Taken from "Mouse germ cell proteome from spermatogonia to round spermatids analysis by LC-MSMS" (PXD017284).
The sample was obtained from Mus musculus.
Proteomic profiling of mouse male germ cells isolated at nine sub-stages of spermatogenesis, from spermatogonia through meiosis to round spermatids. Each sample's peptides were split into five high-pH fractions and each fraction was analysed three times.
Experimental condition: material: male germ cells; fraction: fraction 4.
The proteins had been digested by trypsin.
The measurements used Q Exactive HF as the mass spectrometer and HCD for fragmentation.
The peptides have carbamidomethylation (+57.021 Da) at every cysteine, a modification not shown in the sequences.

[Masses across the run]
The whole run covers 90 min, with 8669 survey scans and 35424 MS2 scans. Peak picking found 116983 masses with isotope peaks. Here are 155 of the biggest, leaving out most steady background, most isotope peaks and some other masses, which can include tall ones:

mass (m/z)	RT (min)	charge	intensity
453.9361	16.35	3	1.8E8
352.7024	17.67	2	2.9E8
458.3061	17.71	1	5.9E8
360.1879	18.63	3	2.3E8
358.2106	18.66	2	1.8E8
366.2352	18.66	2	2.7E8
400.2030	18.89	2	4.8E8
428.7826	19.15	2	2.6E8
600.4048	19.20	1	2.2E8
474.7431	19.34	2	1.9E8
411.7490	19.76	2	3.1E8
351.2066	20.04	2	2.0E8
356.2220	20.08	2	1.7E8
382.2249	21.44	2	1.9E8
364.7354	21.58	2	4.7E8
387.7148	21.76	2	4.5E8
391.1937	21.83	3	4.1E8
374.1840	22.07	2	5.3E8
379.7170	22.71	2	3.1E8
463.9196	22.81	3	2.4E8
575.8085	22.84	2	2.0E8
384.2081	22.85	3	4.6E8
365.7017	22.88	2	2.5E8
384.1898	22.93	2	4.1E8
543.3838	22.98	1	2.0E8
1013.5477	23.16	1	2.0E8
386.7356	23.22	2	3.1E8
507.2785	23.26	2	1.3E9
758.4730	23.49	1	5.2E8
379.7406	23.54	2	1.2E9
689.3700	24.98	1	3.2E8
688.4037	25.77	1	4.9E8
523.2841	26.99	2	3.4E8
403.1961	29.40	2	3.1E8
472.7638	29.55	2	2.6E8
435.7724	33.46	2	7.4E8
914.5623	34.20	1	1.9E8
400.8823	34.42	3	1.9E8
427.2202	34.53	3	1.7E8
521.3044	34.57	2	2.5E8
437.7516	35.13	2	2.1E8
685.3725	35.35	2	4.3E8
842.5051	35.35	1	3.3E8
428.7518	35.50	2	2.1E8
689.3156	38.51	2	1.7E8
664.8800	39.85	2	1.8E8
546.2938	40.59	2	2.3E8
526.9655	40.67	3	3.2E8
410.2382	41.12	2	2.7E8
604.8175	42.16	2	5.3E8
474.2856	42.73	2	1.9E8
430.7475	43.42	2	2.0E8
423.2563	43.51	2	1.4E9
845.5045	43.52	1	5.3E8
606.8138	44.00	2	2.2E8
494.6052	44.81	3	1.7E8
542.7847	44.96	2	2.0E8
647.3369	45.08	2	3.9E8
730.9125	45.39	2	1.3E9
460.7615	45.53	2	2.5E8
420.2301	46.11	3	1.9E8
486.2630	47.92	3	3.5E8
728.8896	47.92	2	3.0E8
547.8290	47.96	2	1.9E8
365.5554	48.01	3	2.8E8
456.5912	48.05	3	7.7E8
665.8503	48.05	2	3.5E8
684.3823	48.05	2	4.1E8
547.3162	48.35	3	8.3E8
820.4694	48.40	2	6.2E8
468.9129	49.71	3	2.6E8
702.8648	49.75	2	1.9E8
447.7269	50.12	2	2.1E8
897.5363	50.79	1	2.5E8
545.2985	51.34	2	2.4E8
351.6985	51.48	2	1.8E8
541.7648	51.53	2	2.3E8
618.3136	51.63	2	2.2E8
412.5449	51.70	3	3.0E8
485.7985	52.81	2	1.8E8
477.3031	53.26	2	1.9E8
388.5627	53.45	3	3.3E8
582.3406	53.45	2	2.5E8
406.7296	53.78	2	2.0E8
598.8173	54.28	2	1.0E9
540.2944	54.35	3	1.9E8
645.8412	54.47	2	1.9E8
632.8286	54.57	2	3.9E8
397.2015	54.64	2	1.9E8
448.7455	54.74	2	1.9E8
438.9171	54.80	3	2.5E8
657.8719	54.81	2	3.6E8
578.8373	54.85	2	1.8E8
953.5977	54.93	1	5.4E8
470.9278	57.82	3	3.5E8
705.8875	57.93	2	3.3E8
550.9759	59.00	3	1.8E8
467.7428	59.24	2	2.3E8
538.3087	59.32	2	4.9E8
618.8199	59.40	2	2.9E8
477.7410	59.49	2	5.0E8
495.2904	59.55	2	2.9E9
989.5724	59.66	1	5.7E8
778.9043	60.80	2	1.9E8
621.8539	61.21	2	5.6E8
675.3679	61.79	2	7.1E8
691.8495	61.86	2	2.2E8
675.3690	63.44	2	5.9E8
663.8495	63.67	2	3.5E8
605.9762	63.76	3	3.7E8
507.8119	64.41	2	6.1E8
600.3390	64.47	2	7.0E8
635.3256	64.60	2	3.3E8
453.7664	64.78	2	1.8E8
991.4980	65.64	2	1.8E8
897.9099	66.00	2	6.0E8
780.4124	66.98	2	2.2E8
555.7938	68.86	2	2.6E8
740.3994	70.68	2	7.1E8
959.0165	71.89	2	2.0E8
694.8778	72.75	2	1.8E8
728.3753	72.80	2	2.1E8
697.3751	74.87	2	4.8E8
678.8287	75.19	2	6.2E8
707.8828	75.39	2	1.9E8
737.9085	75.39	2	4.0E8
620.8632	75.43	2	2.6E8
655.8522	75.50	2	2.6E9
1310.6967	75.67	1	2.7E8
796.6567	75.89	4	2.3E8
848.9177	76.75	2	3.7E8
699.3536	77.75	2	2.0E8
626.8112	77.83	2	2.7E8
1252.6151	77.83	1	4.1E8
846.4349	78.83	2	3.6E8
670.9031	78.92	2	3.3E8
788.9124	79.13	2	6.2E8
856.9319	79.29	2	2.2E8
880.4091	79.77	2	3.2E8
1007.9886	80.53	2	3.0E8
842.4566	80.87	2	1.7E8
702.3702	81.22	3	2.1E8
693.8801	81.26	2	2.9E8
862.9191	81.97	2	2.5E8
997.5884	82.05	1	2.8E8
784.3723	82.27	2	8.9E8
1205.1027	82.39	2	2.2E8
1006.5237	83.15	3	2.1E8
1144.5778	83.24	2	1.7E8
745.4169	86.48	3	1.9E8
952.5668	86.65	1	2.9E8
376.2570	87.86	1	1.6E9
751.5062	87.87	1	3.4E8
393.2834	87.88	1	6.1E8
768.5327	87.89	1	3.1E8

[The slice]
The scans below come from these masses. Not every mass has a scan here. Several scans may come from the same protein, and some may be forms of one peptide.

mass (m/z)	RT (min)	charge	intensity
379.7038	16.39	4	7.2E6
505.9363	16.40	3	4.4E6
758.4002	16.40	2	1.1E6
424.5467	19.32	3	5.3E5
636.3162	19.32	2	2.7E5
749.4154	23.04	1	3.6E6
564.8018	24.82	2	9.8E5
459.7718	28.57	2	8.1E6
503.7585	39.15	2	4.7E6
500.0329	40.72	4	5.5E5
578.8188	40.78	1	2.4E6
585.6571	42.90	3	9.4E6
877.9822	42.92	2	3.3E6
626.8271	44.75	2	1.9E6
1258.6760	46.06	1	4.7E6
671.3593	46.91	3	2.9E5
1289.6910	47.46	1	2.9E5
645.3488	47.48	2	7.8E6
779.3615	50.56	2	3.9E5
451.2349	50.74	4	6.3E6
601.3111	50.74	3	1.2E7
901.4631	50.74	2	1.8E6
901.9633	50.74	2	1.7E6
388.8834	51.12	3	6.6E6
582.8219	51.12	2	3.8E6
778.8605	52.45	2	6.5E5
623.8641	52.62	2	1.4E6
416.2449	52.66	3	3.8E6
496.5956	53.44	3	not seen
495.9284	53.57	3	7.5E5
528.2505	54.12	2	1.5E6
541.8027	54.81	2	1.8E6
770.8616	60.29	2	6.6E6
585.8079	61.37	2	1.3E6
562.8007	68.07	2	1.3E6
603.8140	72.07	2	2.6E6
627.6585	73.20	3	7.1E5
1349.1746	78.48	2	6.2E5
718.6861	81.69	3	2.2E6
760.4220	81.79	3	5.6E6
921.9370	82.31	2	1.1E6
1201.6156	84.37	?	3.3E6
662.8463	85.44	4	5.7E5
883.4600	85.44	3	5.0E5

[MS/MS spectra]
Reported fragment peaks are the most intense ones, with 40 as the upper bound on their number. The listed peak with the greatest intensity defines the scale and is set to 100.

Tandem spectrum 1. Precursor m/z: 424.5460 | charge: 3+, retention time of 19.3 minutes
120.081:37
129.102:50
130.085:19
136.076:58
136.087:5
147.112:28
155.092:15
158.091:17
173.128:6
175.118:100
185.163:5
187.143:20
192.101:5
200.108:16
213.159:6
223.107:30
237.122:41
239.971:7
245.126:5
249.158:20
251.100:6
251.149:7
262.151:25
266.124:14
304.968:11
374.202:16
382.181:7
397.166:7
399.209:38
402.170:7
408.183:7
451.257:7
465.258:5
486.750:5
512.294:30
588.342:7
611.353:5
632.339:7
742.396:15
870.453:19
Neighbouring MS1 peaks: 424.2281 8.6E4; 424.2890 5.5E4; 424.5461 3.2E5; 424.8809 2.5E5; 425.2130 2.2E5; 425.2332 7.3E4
Assigned peaks: 175.118 is y1 | 136.076 is Y immonium | 237.122 is a2 | 399.209 is y3 | 512.294 is y4 | 262.151 is y2 | 870.453 is y7 | 158.091 is y1-NH3 | 200.108 is y3^2+ | 742.396 is y6 | 266.124 is HQ internal | 402.170 is b3 | 397.166 is HQM internal | 382.181 is y3-NH3 | 251.149 is LH internal | 213.159 is VL internal | 185.163 is VL-CO internal | 245.126 is y2-NH3 | 611.353 is y5
Putative peptide: TYHQMVLHSR, 0.99

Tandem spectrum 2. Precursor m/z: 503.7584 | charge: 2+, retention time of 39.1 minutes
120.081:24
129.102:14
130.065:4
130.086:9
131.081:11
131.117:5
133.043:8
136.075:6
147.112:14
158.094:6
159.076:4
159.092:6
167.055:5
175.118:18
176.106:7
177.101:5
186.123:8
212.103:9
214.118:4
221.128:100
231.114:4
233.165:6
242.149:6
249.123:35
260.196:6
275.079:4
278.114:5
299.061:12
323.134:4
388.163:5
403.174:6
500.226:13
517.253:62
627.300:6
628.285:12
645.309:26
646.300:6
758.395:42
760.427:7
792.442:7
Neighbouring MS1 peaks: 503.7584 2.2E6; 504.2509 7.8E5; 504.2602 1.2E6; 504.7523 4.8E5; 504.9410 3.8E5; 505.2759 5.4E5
Assigned peaks: 221.128 is a2 | 517.253 is y4 | 758.395 is y6 | 249.123 is b2 | 645.309 is y5 | 120.081 is F immonium | 175.118 is y1 | 500.226 is y4-NH3 | 628.285 is y5-NH3 | 212.103 is PN internal | 242.149 is IQ internal | 403.174 is y3-NH3 | 158.094 is y1-NH3 | 231.114 is b2-H2O
Putative peptide: TFIQPNMR, 0.99

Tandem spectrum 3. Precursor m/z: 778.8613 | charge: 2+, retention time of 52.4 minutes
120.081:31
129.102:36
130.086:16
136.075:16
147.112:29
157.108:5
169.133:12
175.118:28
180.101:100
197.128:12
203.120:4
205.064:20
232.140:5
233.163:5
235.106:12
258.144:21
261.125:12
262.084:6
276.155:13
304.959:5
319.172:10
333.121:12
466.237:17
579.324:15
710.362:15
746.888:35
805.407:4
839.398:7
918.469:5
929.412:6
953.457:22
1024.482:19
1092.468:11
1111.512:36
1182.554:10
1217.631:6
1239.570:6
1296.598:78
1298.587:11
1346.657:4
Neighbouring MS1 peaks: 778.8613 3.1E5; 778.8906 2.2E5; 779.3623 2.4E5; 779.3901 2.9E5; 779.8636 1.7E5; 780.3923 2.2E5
Assigned peaks: 1296.598 is y13 | 1111.512 is y10 | 120.081 is F immonium | 175.118 is y1 | 953.457 is y8 | 205.064 is M[Oxidation]G internal | 1024.482 is y9 | 466.237 is y4 | 579.324 is y5 | 710.362 is y6 | 197.128 is b2-CH4SO | 235.106 is FS internal | 333.121 is M[Oxidation]GGA internal | 261.125 is b2 | 319.172 is y3 | 1182.554 is y11 | 839.398 is y7 | 262.084 is M[Oxidation]GG internal | 1239.570 is y12 | 232.140 is y2 | 157.108 is y1-H2O
Putative peptide: IM[Oxidation]GGASANEMLFSGR, 0.99

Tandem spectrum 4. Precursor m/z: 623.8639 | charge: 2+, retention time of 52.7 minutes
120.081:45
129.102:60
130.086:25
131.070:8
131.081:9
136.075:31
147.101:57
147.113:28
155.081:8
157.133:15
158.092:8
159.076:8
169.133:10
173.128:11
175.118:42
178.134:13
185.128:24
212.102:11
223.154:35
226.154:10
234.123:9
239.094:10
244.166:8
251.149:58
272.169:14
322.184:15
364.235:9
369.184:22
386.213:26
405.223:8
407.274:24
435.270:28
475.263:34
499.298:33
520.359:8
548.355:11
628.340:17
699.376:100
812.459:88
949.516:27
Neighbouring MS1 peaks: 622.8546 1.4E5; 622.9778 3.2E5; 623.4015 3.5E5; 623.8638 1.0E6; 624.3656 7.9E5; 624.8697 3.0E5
Assigned peaks: 699.376 is y6 | 812.459 is y7 | 251.149 is LH internal | 175.118 is y1 | 223.154 is LH-CO internal | 475.263 is y8^2+ | 499.298 is y4 | 435.270 is b4 | 949.516 is y8 | 386.213 is y3 | 185.128 is b2 | 407.274 is a4 | 369.184 is y3-NH3 | 628.340 is y5 | 322.184 is ALH internal | 157.133 is a2 | 548.355 is b5 | 212.102 is PN internal | 364.235 is LHL internal | 158.092 is y1-NH3 | 520.359 is a5
Putative peptide: LALHLAEIPNR, 0.99

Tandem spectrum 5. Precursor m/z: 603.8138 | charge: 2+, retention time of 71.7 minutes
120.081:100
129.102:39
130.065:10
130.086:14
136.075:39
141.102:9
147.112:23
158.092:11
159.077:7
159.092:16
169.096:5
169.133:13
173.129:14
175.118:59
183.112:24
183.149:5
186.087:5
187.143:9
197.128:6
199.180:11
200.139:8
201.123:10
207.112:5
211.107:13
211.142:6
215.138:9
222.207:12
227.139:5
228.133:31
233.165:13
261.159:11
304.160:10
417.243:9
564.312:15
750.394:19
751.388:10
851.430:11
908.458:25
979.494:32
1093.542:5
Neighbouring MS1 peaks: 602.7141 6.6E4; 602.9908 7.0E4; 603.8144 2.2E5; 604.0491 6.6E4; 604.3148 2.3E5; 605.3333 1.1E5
Assigned peaks: 120.081 is F immonium | 175.118 is y1 | 979.494 is y8 | 228.133 is b2 | 908.458 is y7 | 750.394 is y5 | 159.092 is W immonium | 564.312 is y4 | 233.165 is FL-CO internal | 211.107 is b2-NH3 | 851.430 is y6 | 158.092 is y1-NH3 | 261.159 is FL internal | 304.160 is y2 | 417.243 is y3 | 200.139 is a2 | 159.077 is GT internal | 1093.542 is y9 | 186.087 is NA internal
Putative peptide: LNAGTWFLER, 0.99

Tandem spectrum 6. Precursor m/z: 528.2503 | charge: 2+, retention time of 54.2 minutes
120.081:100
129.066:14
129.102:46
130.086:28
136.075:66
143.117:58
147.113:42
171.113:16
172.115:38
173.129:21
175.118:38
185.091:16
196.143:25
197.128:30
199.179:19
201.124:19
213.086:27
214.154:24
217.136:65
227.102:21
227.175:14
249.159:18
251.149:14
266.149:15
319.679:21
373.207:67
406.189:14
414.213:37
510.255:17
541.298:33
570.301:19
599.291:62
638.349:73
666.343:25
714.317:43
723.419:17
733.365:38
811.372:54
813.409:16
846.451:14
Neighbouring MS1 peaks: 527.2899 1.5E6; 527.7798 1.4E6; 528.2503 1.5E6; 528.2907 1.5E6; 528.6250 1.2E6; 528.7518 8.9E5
Assigned peaks: 120.081 is F immonium | 136.075 is Y immonium | 217.136 is a2 | 599.291 is y4 | 811.372 is y6 | 714.317 is y5 | 175.118 is y1 | 406.189 is y6^2+
Putative peptide: MLPDYFNR, 0.99
Apparently also in the isolation window: YLHVGYIVPPAPEK (3+), giving 147.113 is y1 | 373.207 is y3 | 414.213 is b3 | 541.298 is y5 | 570.301 is b5 | 638.349 is y6 | 733.365 is b6 | 846.451 is b7

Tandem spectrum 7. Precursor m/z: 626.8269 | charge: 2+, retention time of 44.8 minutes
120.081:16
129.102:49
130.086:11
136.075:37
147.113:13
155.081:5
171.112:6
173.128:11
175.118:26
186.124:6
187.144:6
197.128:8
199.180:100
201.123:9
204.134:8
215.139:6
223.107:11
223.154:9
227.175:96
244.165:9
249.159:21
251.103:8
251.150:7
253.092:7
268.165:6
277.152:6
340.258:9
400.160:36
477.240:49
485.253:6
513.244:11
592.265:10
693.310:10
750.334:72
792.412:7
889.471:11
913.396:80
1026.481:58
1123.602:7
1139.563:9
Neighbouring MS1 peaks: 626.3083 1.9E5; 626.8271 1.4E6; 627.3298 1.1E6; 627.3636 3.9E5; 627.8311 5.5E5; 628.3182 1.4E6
Assigned peaks: 199.180 is a2 | 227.175 is b2 | 913.396 is y9 | 750.334 is y8 | 1026.481 is y10 | 477.240 is y5 | 136.075 is Y immonium | 175.118 is y1 | 249.159 is LY-CO internal | 693.310 is y7 | 592.265 is y6 | 340.258 is b3 | 1139.563 is y11 | 277.152 is LY internal
Putative peptide: ILLYGTDGSGTR, 0.99

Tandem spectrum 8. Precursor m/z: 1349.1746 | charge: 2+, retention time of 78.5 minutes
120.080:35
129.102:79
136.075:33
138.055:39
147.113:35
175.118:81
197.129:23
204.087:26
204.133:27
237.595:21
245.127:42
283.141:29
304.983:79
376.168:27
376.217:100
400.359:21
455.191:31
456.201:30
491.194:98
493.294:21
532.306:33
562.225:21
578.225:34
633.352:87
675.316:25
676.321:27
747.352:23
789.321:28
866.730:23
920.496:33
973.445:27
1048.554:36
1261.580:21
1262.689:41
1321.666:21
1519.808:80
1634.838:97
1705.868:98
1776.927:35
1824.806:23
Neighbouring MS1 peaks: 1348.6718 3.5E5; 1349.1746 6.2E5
Assigned peaks: 376.217 is y4 | 1705.868 is y18 | 491.194 is PFMD internal | 1634.838 is y17 | 633.352 is y7 | 1519.808 is y16 | 129.102 is y1-H2O | 245.127 is PF internal | 1262.689 is y13 | 1048.554 is y11 | 120.080 is F immonium | 1776.927 is y19 | 147.113 is y1 | 532.306 is y6 | 920.496 is y10 | 789.321 is b8-H2O | 973.445 is b10-H2O | 376.168 is PFM internal | 204.133 is y2 | 676.321 is PFMDAL internal isotope | 675.316 is PFMDAL internal
Putative peptide: GTSPFMDALAAN[Deamidated]GTVTIQTSVTGVTAGK picked at isotope +1, 0.90

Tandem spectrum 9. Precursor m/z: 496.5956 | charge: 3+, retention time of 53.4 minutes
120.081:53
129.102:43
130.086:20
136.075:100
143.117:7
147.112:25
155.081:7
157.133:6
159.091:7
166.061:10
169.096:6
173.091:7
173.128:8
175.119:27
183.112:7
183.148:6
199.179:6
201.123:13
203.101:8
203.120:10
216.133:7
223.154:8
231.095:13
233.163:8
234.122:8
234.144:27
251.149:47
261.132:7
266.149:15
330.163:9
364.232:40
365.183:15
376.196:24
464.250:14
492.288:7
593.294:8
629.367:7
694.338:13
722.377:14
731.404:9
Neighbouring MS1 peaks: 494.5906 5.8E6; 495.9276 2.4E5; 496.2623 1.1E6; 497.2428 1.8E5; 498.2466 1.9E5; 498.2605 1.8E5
Assigned peaks: 136.075 is Y immonium | 251.149 is b2 | 129.102 is y1-H2O | 364.232 is b3 | 234.144 is y2 | 147.112 is y1 | 130.086 is y1-NH3 | 365.183 is y3 | 266.149 is PPA internal | 464.250 is y4 | 694.338 is y6 | 231.095 is TE internal | 330.163 is TEV internal | 593.294 is y5 | 223.154 is a2 | 203.101 is TE-CO internal | 216.133 is y2-H2O | 629.367 is b6 | 169.096 is PA internal
Putative peptide: LHIPPAYTEVMSK picked at isotope +2, 0.99

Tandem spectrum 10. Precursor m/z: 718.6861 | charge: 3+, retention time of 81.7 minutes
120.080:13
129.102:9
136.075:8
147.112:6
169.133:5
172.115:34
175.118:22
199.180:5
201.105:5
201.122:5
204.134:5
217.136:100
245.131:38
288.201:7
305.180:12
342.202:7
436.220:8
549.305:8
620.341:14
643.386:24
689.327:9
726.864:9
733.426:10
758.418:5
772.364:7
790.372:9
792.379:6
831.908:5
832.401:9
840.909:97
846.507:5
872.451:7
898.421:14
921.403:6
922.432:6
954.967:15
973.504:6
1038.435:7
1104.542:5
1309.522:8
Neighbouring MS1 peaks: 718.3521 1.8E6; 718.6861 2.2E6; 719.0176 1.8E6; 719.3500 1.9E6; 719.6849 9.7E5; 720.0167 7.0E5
Assigned peaks: no ion series assigned
Putative peptide: no peptide assigned

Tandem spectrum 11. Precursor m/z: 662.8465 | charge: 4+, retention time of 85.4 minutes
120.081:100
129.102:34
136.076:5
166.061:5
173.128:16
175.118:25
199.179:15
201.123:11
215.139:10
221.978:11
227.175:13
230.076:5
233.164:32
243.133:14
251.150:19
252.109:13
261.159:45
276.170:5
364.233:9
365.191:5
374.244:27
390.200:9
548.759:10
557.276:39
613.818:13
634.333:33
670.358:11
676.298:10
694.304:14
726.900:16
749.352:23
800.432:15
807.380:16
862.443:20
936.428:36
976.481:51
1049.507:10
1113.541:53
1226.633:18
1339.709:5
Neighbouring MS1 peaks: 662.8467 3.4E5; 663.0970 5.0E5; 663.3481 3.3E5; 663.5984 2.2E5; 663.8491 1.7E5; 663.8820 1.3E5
Assigned peaks: 120.081 is F immonium | 1113.541 is y9 | 976.481 is y8 | 261.159 is LF internal | 557.276 is y9^2+ | 936.428 is b8 | 634.333 is y5 | 233.164 is LF-CO internal | 374.244 is LFL internal | 175.118 is y1 | 749.352 is y6 | 862.443 is y7 | 251.150 is IH internal | 1226.633 is y10 | 807.380 is b7 | 726.900 is y12^2+ | 173.128 is SL-CO internal | 199.179 is LL-CO internal | 800.432 is y13^2+ | 694.304 is b6 | 243.133 is LE internal | 227.175 is LL internal | 613.818 is y10^2+ | 252.109 is b4-NH3^2+ | 670.358 is y11^2+ | 201.123 is SL internal | 548.759 is y9-NH3^2+ | 1049.507 is b9 | 676.298 is b6-H2O | 215.139 is LE-CO internal | 390.200 is ELF internal | 364.233 is LIH internal | 276.170 is b2 | 1339.709 is y11 | 365.191 is IHN internal
Putative peptide: FKEDSSLELFLLIHNLDSQMLR, 0.99

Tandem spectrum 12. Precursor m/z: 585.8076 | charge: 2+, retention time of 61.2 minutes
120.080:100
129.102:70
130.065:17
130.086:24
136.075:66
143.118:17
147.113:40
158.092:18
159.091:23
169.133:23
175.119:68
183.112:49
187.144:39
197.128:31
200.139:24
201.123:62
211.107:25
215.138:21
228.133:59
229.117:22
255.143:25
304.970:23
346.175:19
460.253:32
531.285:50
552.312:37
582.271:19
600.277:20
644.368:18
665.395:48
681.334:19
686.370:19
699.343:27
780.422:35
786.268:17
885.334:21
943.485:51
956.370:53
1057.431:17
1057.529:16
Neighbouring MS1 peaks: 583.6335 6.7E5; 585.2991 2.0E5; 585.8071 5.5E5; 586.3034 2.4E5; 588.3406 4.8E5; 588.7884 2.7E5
Assigned peaks: 175.119 is y1 | 136.075 is Y immonium | 228.133 is b2 | 943.485 is y7 | 665.395 is y5 | 552.312 is y4 | 780.422 is y6 | 211.107 is b2-NH3 | 200.139 is a2 | 158.092 is y1-NH3 | 1057.529 is y8
Putative peptide: LNYDIYTLR, 0.99

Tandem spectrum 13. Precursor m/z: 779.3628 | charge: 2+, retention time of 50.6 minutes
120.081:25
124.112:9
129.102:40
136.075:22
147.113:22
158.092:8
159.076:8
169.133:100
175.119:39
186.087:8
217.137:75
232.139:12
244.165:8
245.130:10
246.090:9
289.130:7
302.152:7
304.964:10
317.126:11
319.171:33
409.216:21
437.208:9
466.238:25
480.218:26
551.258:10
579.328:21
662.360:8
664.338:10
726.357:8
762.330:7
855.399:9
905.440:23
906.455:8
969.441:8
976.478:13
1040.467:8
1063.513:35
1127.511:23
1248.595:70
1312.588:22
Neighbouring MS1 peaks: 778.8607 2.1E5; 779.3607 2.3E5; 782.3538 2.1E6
Assigned peaks: 217.137 is a2 | 1248.595 is y13-CH4SO | 175.119 is y1 | 1063.513 is y10-CH4SO | 319.171 is y3 | 466.238 is y4 | 120.081 is F immonium | 1127.511 is y10 | 905.440 is y8-CH4SO | 1312.588 is y13 | 976.478 is y9-CH4SO | 232.139 is y2 | 317.126 is MGGA internal | 245.130 is b2 | 246.090 is MGG internal | 855.399 is y7 | 158.092 is y1-NH3 | 186.087 is AN internal | 726.357 is y6 | 662.360 is y6-CH4SO | 969.441 is y8 | 159.076 is AS internal | 302.152 is b3
Putative peptide: IMGGASANEM[Oxidation]LFSGR picked at isotope +1, 0.99

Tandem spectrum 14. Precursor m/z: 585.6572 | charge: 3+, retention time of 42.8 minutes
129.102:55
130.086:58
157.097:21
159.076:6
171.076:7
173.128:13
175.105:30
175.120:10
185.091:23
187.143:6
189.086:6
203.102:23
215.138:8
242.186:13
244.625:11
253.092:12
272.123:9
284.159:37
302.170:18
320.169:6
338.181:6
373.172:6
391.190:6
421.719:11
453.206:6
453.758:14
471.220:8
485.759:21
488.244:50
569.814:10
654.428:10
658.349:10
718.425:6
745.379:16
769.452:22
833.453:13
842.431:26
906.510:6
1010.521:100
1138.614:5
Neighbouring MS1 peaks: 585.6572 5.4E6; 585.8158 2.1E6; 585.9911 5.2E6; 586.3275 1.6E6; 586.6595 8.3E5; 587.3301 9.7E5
Assigned peaks: 1010.521 is y10 | 488.244 is y4 | 284.159 is STL-H2O internal | 175.105 is a2 | 842.431 is y8 | 203.102 is b2 | 185.091 is b2-H2O | 302.170 is STL internal | 745.379 is y7 | 242.186 is LK internal | 244.625 is y4^2+ | 421.719 is y8^2+ | 569.814 is y11^2+ | 658.349 is y6 | 175.120 is y1 | 272.123 is b3-H2O | 215.138 is TL internal | 471.220 is y4-NH3 | 171.076 is TS-H2O internal | 189.086 is TS internal | 391.190 is y3 | 187.143 is TL-CO internal | 373.172 is b4-H2O | 1138.614 is y11
Putative peptide: TTSTLLKPAPSGLPSER, 0.99
Apparently also in the isolation window: SLHDAIM[Oxidation]IVR (2+), giving 338.181 is b3 | 453.206 is b4 | 718.425 is y6 | 833.453 is y7

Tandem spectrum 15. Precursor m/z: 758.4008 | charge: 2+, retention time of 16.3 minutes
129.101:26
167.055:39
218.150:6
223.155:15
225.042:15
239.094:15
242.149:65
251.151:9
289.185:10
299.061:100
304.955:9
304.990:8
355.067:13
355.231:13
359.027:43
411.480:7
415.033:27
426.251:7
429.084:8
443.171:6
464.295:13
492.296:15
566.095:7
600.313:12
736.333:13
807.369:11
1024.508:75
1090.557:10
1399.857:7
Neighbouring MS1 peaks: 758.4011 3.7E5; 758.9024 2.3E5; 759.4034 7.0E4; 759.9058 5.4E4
Assigned peaks: 1024.508 is y10 | 242.149 is b2 | 129.101 is y1-H2O | 492.296 is b4 | 464.295 is a4 | 355.231 is b3 | 1090.557 is b10 | 289.185 is y3 | 426.251 is y4 | 218.150 is y2
Putative peptide: LQLHPQQSSAHAAK, 0.90

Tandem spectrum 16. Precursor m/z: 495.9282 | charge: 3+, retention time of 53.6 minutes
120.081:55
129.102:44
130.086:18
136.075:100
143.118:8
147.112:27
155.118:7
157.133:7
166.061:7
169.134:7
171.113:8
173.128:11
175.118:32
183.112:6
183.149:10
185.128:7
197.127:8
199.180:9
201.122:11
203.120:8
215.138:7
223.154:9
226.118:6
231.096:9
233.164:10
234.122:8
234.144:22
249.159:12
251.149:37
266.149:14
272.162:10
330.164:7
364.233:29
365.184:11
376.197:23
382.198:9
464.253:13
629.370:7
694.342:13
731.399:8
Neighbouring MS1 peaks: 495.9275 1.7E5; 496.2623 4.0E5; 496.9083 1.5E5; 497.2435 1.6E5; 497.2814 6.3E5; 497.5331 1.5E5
Assigned peaks: 136.075 is Y immonium | 129.102 is y1-H2O | 251.149 is b2 | 364.233 is b3 | 147.112 is y1 | 234.144 is y2 | 130.086 is y1-NH3 | 266.149 is PPA internal | 694.342 is y6 | 464.253 is y4 | 365.184 is y3 | 231.096 is TE internal | 223.154 is a2 | 629.370 is b6 | 330.164 is TEV internal
Putative peptide: LHIPPAYTEVMSK, 0.99

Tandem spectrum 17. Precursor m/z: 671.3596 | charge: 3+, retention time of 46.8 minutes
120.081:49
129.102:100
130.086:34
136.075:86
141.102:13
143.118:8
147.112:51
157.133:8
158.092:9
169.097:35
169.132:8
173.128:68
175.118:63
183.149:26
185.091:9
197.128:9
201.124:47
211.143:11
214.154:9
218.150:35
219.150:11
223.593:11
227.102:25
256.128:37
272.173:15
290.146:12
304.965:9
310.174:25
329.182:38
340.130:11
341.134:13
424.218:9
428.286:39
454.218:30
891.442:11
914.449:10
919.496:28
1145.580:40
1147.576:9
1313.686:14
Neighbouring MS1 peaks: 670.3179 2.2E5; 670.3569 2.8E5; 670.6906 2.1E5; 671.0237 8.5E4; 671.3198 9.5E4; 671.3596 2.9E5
Assigned peaks: no ion series assigned
Putative peptide: none found

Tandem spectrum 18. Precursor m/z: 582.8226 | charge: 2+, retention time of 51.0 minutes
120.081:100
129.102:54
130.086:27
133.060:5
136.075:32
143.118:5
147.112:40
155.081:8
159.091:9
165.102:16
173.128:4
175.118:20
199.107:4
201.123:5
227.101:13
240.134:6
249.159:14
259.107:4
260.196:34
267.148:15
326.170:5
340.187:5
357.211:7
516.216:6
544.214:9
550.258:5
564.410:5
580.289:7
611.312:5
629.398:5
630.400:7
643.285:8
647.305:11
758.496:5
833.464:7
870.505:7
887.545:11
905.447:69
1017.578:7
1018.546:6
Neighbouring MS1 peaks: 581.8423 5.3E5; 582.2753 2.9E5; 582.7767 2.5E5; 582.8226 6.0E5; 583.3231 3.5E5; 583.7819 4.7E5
Assigned peaks: 120.081 is F immonium | 905.447 is b7 | 129.102 is y1-H2O | 147.112 is y1 | 260.196 is y2 | 130.086 is y1-NH3 | 267.148 is a2 | 357.211 is y3-H2O | 580.289 is b4 | 870.505 is y7 | 1017.578 is y8 | 1018.546 is b8 | 326.170 is PLD internal
Putative peptide: FFERPLDLK, 0.99

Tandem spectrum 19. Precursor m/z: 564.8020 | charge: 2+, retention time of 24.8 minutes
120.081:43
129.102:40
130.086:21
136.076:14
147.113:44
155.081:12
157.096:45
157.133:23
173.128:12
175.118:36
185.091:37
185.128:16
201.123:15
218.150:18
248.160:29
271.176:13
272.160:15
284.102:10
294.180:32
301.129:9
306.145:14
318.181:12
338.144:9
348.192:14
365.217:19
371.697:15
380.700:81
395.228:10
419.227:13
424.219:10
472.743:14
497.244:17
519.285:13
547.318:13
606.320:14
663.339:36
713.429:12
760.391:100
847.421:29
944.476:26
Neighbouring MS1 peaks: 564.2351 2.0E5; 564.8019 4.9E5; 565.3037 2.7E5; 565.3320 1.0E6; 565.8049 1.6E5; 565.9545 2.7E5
Assigned peaks: 760.391 is y8 | 380.700 is y8^2+ | 157.096 is PS-CO internal | 185.091 is PS internal | 175.118 is y1 | 663.339 is y7 | 847.421 is y9 | 944.476 is y10 | 157.133 is a2 | 185.128 is b2 | 371.697 is y8-H2O^2+ | 201.123 is SL internal | 606.320 is y6 | 472.743 is y10^2+ | 519.285 is y5 | 155.081 is PG internal | 173.128 is SL-CO internal | 424.219 is y9^2+
Putative peptide: LAPSPGSGSLSR, 0.99

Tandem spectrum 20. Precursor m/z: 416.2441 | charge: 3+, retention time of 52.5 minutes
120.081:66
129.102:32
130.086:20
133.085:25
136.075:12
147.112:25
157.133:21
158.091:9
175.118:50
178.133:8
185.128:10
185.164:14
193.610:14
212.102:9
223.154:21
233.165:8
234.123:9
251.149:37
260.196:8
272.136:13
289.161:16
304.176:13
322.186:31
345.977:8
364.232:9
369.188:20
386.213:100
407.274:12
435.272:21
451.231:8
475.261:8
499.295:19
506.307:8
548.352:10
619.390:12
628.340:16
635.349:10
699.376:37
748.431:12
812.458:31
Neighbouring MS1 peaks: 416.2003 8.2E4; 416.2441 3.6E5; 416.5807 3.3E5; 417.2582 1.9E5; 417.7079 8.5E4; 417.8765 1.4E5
The same neutral mass as scan 4, in a different charge state and at about the same time. The peaks in common include scan 4's b5, y1, y3, y4, y5, y6, y7 and y8^2+.
Assigned peaks: 386.213 is y3 | 175.118 is y1 | 251.149 is LH internal | 699.376 is y6 | 322.186 is ALH internal | 812.458 is y7 | 223.154 is LH-CO internal | 157.133 is a2 | 435.272 is b4 | 369.188 is y3-NH3 | 499.295 is y4 | 289.161 is y2 | 628.340 is y5 | 193.610 is y3^2+ | 272.136 is y2-NH3 | 407.274 is a4 | 748.431 is b7 | 619.390 is b6 | 548.352 is b5 | 185.128 is b2 | 212.102 is PN internal | 158.091 is y1-NH3 | 364.232 is LHL internal | 475.261 is y8^2+ | 451.231 is HLAE internal
Putative peptide: LALHLAEIPNR, 0.99

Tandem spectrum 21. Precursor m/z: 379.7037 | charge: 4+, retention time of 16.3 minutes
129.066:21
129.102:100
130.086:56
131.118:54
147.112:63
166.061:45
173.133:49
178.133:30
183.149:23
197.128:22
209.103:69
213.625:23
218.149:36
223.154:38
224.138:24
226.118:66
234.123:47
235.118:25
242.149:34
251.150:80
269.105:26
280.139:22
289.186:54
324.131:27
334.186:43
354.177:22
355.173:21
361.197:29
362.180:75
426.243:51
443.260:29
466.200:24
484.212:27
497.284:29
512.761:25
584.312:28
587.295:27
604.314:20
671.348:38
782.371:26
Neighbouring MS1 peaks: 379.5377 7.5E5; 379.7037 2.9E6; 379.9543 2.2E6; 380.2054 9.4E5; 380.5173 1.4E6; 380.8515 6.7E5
The same neutral mass as scan 15, in a different charge state and at about the same time. Shared peaks include scan 15's b2, y2, y3 and y4.
Assigned peaks: 129.102 is y1-H2O | 147.112 is y1 | 130.086 is y1-NH3 | 289.186 is y3 | 426.243 is y4 | 671.348 is y7 | 218.149 is y2 | 242.149 is b2 | 497.284 is y5 | 584.312 is y6 | 782.371 is y8-NH3 | 512.761 is y10^2+ | 224.138 is b2-H2O | 213.625 is y4^2+ | 354.177 is PQQ internal | 280.139 is AHA internal
Putative peptide: LQLHPQQSSAHAAK, 0.99

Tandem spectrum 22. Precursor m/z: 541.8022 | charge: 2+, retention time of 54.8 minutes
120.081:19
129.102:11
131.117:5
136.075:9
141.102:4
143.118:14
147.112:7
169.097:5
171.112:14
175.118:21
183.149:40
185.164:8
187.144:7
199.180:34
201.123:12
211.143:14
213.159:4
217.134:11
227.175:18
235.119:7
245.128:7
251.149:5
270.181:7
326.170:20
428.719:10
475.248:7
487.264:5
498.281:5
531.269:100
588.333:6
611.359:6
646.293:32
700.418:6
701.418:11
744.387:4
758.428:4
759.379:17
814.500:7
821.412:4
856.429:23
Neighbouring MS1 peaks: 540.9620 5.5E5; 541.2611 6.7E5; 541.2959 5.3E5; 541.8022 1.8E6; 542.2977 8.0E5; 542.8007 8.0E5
Assigned peaks: 531.269 is y4 | 183.149 is LP-CO internal | 199.180 is a2 | 646.293 is y5 | 856.429 is y7 | 175.118 is y1 | 326.170 is PLD internal | 227.175 is b2 | 759.379 is y6 | 211.143 is LP internal | 428.719 is y7^2+
Putative peptide: LLPLDPVCR, 0.99

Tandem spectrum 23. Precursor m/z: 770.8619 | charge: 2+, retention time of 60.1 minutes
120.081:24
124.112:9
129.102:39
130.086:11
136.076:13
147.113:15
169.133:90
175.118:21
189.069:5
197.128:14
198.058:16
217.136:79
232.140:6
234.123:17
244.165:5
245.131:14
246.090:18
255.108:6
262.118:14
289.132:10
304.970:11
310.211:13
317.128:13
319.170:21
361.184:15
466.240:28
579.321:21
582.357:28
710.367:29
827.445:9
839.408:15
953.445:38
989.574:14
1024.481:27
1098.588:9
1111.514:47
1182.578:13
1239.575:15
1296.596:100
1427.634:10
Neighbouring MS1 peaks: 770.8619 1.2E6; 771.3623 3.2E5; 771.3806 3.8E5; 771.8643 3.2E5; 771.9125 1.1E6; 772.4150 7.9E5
Compared with scan 3, this peptide measures about 16.00 Da lighter. The peaks in common include scan 3's y5, y6, y7, y8, y9, y10, y12 and y13. Moved by the same mass: that scan's b2 to 245.131.
Assigned peaks: 1296.596 is y13 | 217.136 is a2 | 1111.514 is y10 | 953.445 is y8 | 710.367 is y6 | 466.240 is y4 | 1024.481 is y9 | 120.081 is F immonium | 579.321 is y5 | 175.118 is y1 | 319.170 is y3 | 246.090 is MGG internal | 839.408 is y7 | 1239.575 is y12 | 245.131 is b2 | 317.128 is MGGA internal | 1427.634 is y14 | 232.140 is y2 | 189.069 is MG internal
Putative peptide: IMGGASANEMLFSGR, 0.99

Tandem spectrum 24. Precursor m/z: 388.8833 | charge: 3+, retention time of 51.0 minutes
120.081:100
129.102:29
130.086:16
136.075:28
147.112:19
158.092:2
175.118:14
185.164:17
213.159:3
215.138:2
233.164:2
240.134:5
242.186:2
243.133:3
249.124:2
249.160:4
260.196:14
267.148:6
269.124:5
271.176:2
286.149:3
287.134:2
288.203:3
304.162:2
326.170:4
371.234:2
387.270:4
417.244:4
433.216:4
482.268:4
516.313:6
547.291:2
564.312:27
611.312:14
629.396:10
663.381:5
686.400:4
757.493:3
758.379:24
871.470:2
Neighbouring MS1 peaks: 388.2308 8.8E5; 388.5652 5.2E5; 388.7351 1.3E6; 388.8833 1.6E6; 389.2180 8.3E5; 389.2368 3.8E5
Assigned peaks: 120.081 is F immonium | 129.102 is y1-H2O | 147.112 is y1 | 130.086 is y1-NH3 | 260.196 is y2 | 267.148 is a2 | 326.170 is PLD internal | 242.186 is y2-H2O | 371.234 is y6^2+
Putative peptide: FFERPLDLK, 0.90

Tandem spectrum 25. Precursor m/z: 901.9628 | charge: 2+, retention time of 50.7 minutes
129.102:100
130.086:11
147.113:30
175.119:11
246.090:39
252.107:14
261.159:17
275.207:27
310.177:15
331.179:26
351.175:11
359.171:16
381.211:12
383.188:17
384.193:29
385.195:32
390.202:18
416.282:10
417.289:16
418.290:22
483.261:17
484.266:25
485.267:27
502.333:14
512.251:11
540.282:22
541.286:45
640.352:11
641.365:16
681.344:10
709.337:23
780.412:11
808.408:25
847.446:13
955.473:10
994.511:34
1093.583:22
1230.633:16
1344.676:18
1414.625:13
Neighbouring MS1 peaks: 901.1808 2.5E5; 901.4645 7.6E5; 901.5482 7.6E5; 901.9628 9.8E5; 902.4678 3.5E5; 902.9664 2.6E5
Assigned peaks: 129.102 is y1-H2O | 246.090 is b3 | 994.511 is y8 | 147.113 is y1 | 275.207 is y2 | 331.179 is a4 | 808.408 is b8 | 709.337 is b7 | 1093.583 is y9 | 1344.676 is y11 | 359.171 is b4 | 1230.633 is y10 | 502.333 is y4 | 847.446 is y7 | 1414.625 is b13 | 130.086 is y1-NH3 | 780.412 is a8 | 351.175 is VNH internal | 681.344 is a7 | 955.473 is b9
Putative peptide: GMGLVNHVFTEDNLKK picked at isotope +1, 0.99

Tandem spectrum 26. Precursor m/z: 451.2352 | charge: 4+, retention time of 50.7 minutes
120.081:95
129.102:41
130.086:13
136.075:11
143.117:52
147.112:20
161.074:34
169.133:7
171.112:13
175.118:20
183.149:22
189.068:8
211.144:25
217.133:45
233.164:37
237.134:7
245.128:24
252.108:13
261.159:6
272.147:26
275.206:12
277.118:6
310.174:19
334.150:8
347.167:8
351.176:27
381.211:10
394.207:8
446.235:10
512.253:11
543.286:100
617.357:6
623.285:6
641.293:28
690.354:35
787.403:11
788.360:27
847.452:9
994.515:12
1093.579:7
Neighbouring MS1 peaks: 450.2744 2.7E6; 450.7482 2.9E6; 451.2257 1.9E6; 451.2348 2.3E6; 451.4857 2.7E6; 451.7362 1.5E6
Assigned peaks: 120.081 is F immonium | 129.102 is y1-H2O | 161.074 is a2 | 351.176 is VNH internal | 147.112 is y1 | 130.086 is y1-NH3 | 275.206 is y2 | 994.515 is y8 | 847.452 is y7 | 189.068 is b2 | 1093.579 is y9 | 617.357 is y5
Putative peptide: GMGLVNHVFTEDNLKK, 0.90
Apparently also in the isolation window: LFEMAYK (2+), giving 261.159 is b2 | 310.174 is y2 | 381.211 is y3 | 512.253 is y4 | 641.293 is y5 | 788.360 is y6

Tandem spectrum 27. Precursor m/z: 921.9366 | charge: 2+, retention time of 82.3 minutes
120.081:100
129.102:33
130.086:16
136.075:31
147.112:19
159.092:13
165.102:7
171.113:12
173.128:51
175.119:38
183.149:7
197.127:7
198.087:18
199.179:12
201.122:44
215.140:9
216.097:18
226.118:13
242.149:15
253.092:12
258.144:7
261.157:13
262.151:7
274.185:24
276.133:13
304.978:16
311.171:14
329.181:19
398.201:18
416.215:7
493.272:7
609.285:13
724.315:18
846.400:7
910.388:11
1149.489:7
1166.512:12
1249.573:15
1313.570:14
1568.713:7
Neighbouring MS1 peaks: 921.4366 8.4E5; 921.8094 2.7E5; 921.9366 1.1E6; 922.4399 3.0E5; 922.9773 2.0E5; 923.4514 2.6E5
Assigned peaks: 120.081 is F immonium | 173.128 is a2 | 201.122 is b2 | 129.102 is y1-H2O | 329.181 is b3 | 147.112 is y1 | 198.087 is QS-H2O internal | 398.201 is b4-H2O | 216.097 is QS internal | 724.315 is y6 | 130.086 is y1-NH3 | 242.149 is LQ internal | 1249.573 is y10-CH4SO | 311.171 is b3-H2O | 1313.570 is y10 | 609.285 is y5 | 261.157 is LF internal | 159.092 is W immonium | 276.133 is FQ internal | 1166.512 is y9 | 910.388 is y7 | 258.144 is y2-H2O | 416.215 is b4 | 846.400 is y7-CH4SO | 1149.489 is y9-NH3
Putative peptide: SLQSLFQQWDM[Oxidation]SVEK picked at isotope +1, 0.99

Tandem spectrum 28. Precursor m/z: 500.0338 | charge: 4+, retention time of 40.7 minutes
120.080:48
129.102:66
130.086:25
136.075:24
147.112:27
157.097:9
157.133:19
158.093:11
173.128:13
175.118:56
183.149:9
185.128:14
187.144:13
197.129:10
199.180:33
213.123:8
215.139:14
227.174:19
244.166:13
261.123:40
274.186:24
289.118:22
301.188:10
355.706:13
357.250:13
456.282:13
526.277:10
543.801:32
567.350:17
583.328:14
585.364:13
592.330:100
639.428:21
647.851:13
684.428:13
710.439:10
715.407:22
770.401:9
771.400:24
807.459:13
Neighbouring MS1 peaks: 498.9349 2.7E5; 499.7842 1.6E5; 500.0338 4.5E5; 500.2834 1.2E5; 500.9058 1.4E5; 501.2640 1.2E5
Assigned peaks: 592.330 is y11^2+ | 175.118 is y1 | 543.801 is y10^2+ | 715.407 is y7 | 567.350 is b5-H2O | 583.328 is y11-H2O^2+ | 684.428 is b6 | 585.364 is b5 | 647.851 is y12-H2O^2+ | 158.093 is y1-NH3
Putative peptide: KIEITVEPSQRPGTAITR picked at isotope +1, 0.90

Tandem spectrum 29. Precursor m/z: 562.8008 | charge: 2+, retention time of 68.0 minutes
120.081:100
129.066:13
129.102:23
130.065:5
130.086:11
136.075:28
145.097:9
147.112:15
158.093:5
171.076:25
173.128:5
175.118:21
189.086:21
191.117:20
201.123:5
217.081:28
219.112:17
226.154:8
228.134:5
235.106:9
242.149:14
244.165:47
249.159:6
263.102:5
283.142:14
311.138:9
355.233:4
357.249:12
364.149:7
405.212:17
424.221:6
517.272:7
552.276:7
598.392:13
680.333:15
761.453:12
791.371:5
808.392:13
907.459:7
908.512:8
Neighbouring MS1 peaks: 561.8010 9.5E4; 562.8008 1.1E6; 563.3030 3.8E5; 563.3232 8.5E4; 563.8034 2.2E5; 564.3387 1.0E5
Assigned peaks: 120.081 is F immonium | 244.165 is y2 | 136.075 is Y immonium | 217.081 is b2 | 129.102 is y1-H2O | 189.086 is a2 | 405.212 is YLQ internal | 147.112 is y1 | 283.142 is FY-CO internal | 242.149 is LQ internal | 598.392 is y5 | 761.453 is y6 | 357.249 is y3 | 130.086 is y1-NH3 | 235.106 is DF-CO internal | 311.138 is FY internal | 226.154 is y2-H2O | 364.149 is b3 | 552.276 is FYLQ internal | 424.221 is FYL internal | 263.102 is DF internal | 355.233 is LQL internal
Putative peptide: TDFYLQLPK, 0.99

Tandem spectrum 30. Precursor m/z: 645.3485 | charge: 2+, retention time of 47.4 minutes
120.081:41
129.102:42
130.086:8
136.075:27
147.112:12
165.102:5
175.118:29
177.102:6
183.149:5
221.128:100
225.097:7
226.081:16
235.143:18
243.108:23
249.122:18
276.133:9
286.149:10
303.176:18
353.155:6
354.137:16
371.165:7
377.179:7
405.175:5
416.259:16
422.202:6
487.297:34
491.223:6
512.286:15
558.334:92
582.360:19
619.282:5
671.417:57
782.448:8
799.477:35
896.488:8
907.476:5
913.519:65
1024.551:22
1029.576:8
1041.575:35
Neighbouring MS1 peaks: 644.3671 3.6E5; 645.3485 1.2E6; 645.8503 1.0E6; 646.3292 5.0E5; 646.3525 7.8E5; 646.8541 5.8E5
Assigned peaks: 221.128 is a2 | 558.334 is y5 | 913.519 is y8 | 671.417 is y6 | 120.081 is F immonium | 1041.575 is y9 | 799.477 is y7 | 487.297 is y4 | 175.118 is y1 | 243.108 is QN internal | 1024.551 is y9-NH3 | 249.122 is b2 | 303.176 is y2 | 416.259 is y3 | 286.149 is y2-NH3 | 276.133 is FQ internal | 896.488 is y8-NH3 | 782.448 is y7-NH3 | 377.179 is b3 | 371.165 is QNQ internal | 491.223 is b4 | 619.282 is b5
Putative peptide: TFQNQIAAIQR, 0.99

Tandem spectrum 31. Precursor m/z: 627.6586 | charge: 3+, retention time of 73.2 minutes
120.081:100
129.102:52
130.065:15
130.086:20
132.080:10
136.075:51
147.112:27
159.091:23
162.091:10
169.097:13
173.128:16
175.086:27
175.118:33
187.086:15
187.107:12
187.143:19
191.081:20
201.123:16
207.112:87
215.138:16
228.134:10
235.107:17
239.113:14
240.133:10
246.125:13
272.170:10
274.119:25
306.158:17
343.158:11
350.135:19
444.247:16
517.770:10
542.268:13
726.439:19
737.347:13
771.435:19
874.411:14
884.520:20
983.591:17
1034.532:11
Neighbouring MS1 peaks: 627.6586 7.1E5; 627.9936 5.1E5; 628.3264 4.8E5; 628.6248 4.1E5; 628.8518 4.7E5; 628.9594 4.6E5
Assigned peaks: 175.118 is y1 | 726.439 is y6 | 272.170 is y2
Putative peptide: VIHNSMCIAEIDLIPR, 0.60; alternatively another sequence or form, 0.40

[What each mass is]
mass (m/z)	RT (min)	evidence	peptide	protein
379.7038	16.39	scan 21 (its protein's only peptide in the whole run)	LQLHPQQSSAHAAK	Zc3h14 (rests on one peptide)
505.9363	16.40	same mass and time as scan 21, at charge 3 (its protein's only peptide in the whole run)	LQLHPQQSSAHAAK	Zc3h14 (rests on one peptide)
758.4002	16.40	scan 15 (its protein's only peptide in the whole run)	LQLHPQQSSAHAAK	Zc3h14 (rests on one peptide)
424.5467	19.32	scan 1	TYHQMVLHSR	Znf516
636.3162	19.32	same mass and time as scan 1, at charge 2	TYHQMVLHSR	Znf516
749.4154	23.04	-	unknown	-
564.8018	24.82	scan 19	LAPSPGSGSLSR	Znf516
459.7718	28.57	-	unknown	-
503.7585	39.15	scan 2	TFIQPNMR	Ppat
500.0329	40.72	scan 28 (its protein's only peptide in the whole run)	KIEITVEPSQRPGTAITR picked at isotope +1	Tab3 (rests on one peptide)
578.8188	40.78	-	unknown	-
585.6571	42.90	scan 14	TTSTLLKPAPSGLPSER	Ints1
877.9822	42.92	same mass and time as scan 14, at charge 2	TTSTLLKPAPSGLPSER	Ints1
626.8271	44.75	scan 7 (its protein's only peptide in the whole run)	ILLYGTDGSGTR	Pigw (rests on one peptide)
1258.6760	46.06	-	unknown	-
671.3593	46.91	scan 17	unknown	-
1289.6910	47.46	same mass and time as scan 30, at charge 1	TFQNQIAAIQR	Ints1
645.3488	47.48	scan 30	TFQNQIAAIQR	Ints1
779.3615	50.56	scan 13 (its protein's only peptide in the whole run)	IMGGASANEM[Oxidation]LFSGR picked at isotope +1	Cdyl (rests on one peptide)
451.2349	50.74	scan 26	GMGLVNHVFTEDNLKK	Ppat
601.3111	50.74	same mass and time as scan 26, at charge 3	GMGLVNHVFTEDNLKK	Ppat
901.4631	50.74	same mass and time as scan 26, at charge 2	GMGLVNHVFTEDNLKK	Ppat
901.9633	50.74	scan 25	GMGLVNHVFTEDNLKK picked at isotope +1	Ppat
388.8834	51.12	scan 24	FFERPLDLK	Tbc1d8b
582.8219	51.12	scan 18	FFERPLDLK	Tbc1d8b
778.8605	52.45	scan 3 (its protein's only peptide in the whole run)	IM[Oxidation]GGASANEMLFSGR	Cdyl (rests on one peptide)
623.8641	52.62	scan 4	LALHLAEIPNR	Mapda
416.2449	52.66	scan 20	LALHLAEIPNR	Mapda
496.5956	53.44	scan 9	LHIPPAYTEVMSK picked at isotope +2	Tbc1d8b
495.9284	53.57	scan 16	LHIPPAYTEVMSK	Tbc1d8b
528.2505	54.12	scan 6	MLPDYFNR	Tbc1d8b
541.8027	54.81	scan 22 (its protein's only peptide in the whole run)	LLPLDPVCR	Selenof (rests on one peptide)
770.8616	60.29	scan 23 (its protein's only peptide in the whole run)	IMGGASANEMLFSGR	Cdyl (rests on one peptide)
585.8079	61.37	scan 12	LNYDIYTLR	Mreg
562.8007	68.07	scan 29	TDFYLQLPK	Mapda
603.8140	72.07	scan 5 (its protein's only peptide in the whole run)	LNAGTWFLER	Gdpd2 (rests on one peptide)
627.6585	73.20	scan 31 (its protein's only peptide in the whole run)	VIHNSMCIAEIDLIPR (uncertain)	Tgfbr1, if the peptide is right (rests on one peptide)
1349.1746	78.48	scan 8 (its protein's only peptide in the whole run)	GTSPFMDALAAN[Deamidated]GTVTIQTSVTGVTAGK picked at isotope +1	Cdyl (rests on one peptide)
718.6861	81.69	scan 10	unknown	-
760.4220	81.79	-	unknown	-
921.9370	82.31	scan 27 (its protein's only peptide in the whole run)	SLQSLFQQWDM[Oxidation]SVEK picked at isotope +1	Predicted gene 1140 (A2BH01) (rests on one peptide)
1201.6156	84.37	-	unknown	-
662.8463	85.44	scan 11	FKEDSSLELFLLIHNLDSQMLR	Orc2
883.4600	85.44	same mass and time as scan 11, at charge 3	FKEDSSLELFLLIHNLDSQMLR	Orc2

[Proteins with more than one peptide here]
- Scans 1 and 19: 2 peptides of Zinc finger protein 516 (Znf516, Q7TSH3). These scans cover residues 515-524 and 909-920 of its 1157 residues.
- Scans 2, 25 and 26: 2 peptides of Amidophosphoribosyltransferase (Ppat, Q8CIH9). These scans cover residues 66-81 and 356-363 of its 517 residues.
- Scans 3, 8, 13 and 23: 2 peptides of Chromodomain Y-like protein (Cdyl, Q9WTK2). These scans cover residues 280-307 and 488-502 of its 593 residues.
- Scans 4, 20 and 29: 2 peptides of N6-Methyl-AMP deaminase (Mapda, Q80SY6). These scans cover residues 11-19 and 204-214 of its 360 residues.
- Scans 6, 9, 16, 18 and 24: 3 peptides of TBC1 domain family member 8B (Tbc1d8b, A3KGB4). These scans cover residues 601-608, 904-916 and 1089-1097 of its 1114 residues.
- Scans 14 and 30: 2 peptides of Integrator complex subunit 1 (Ints1, Q6P4S8). These scans cover residues 41-57 and 579-589 of its 2195 residues.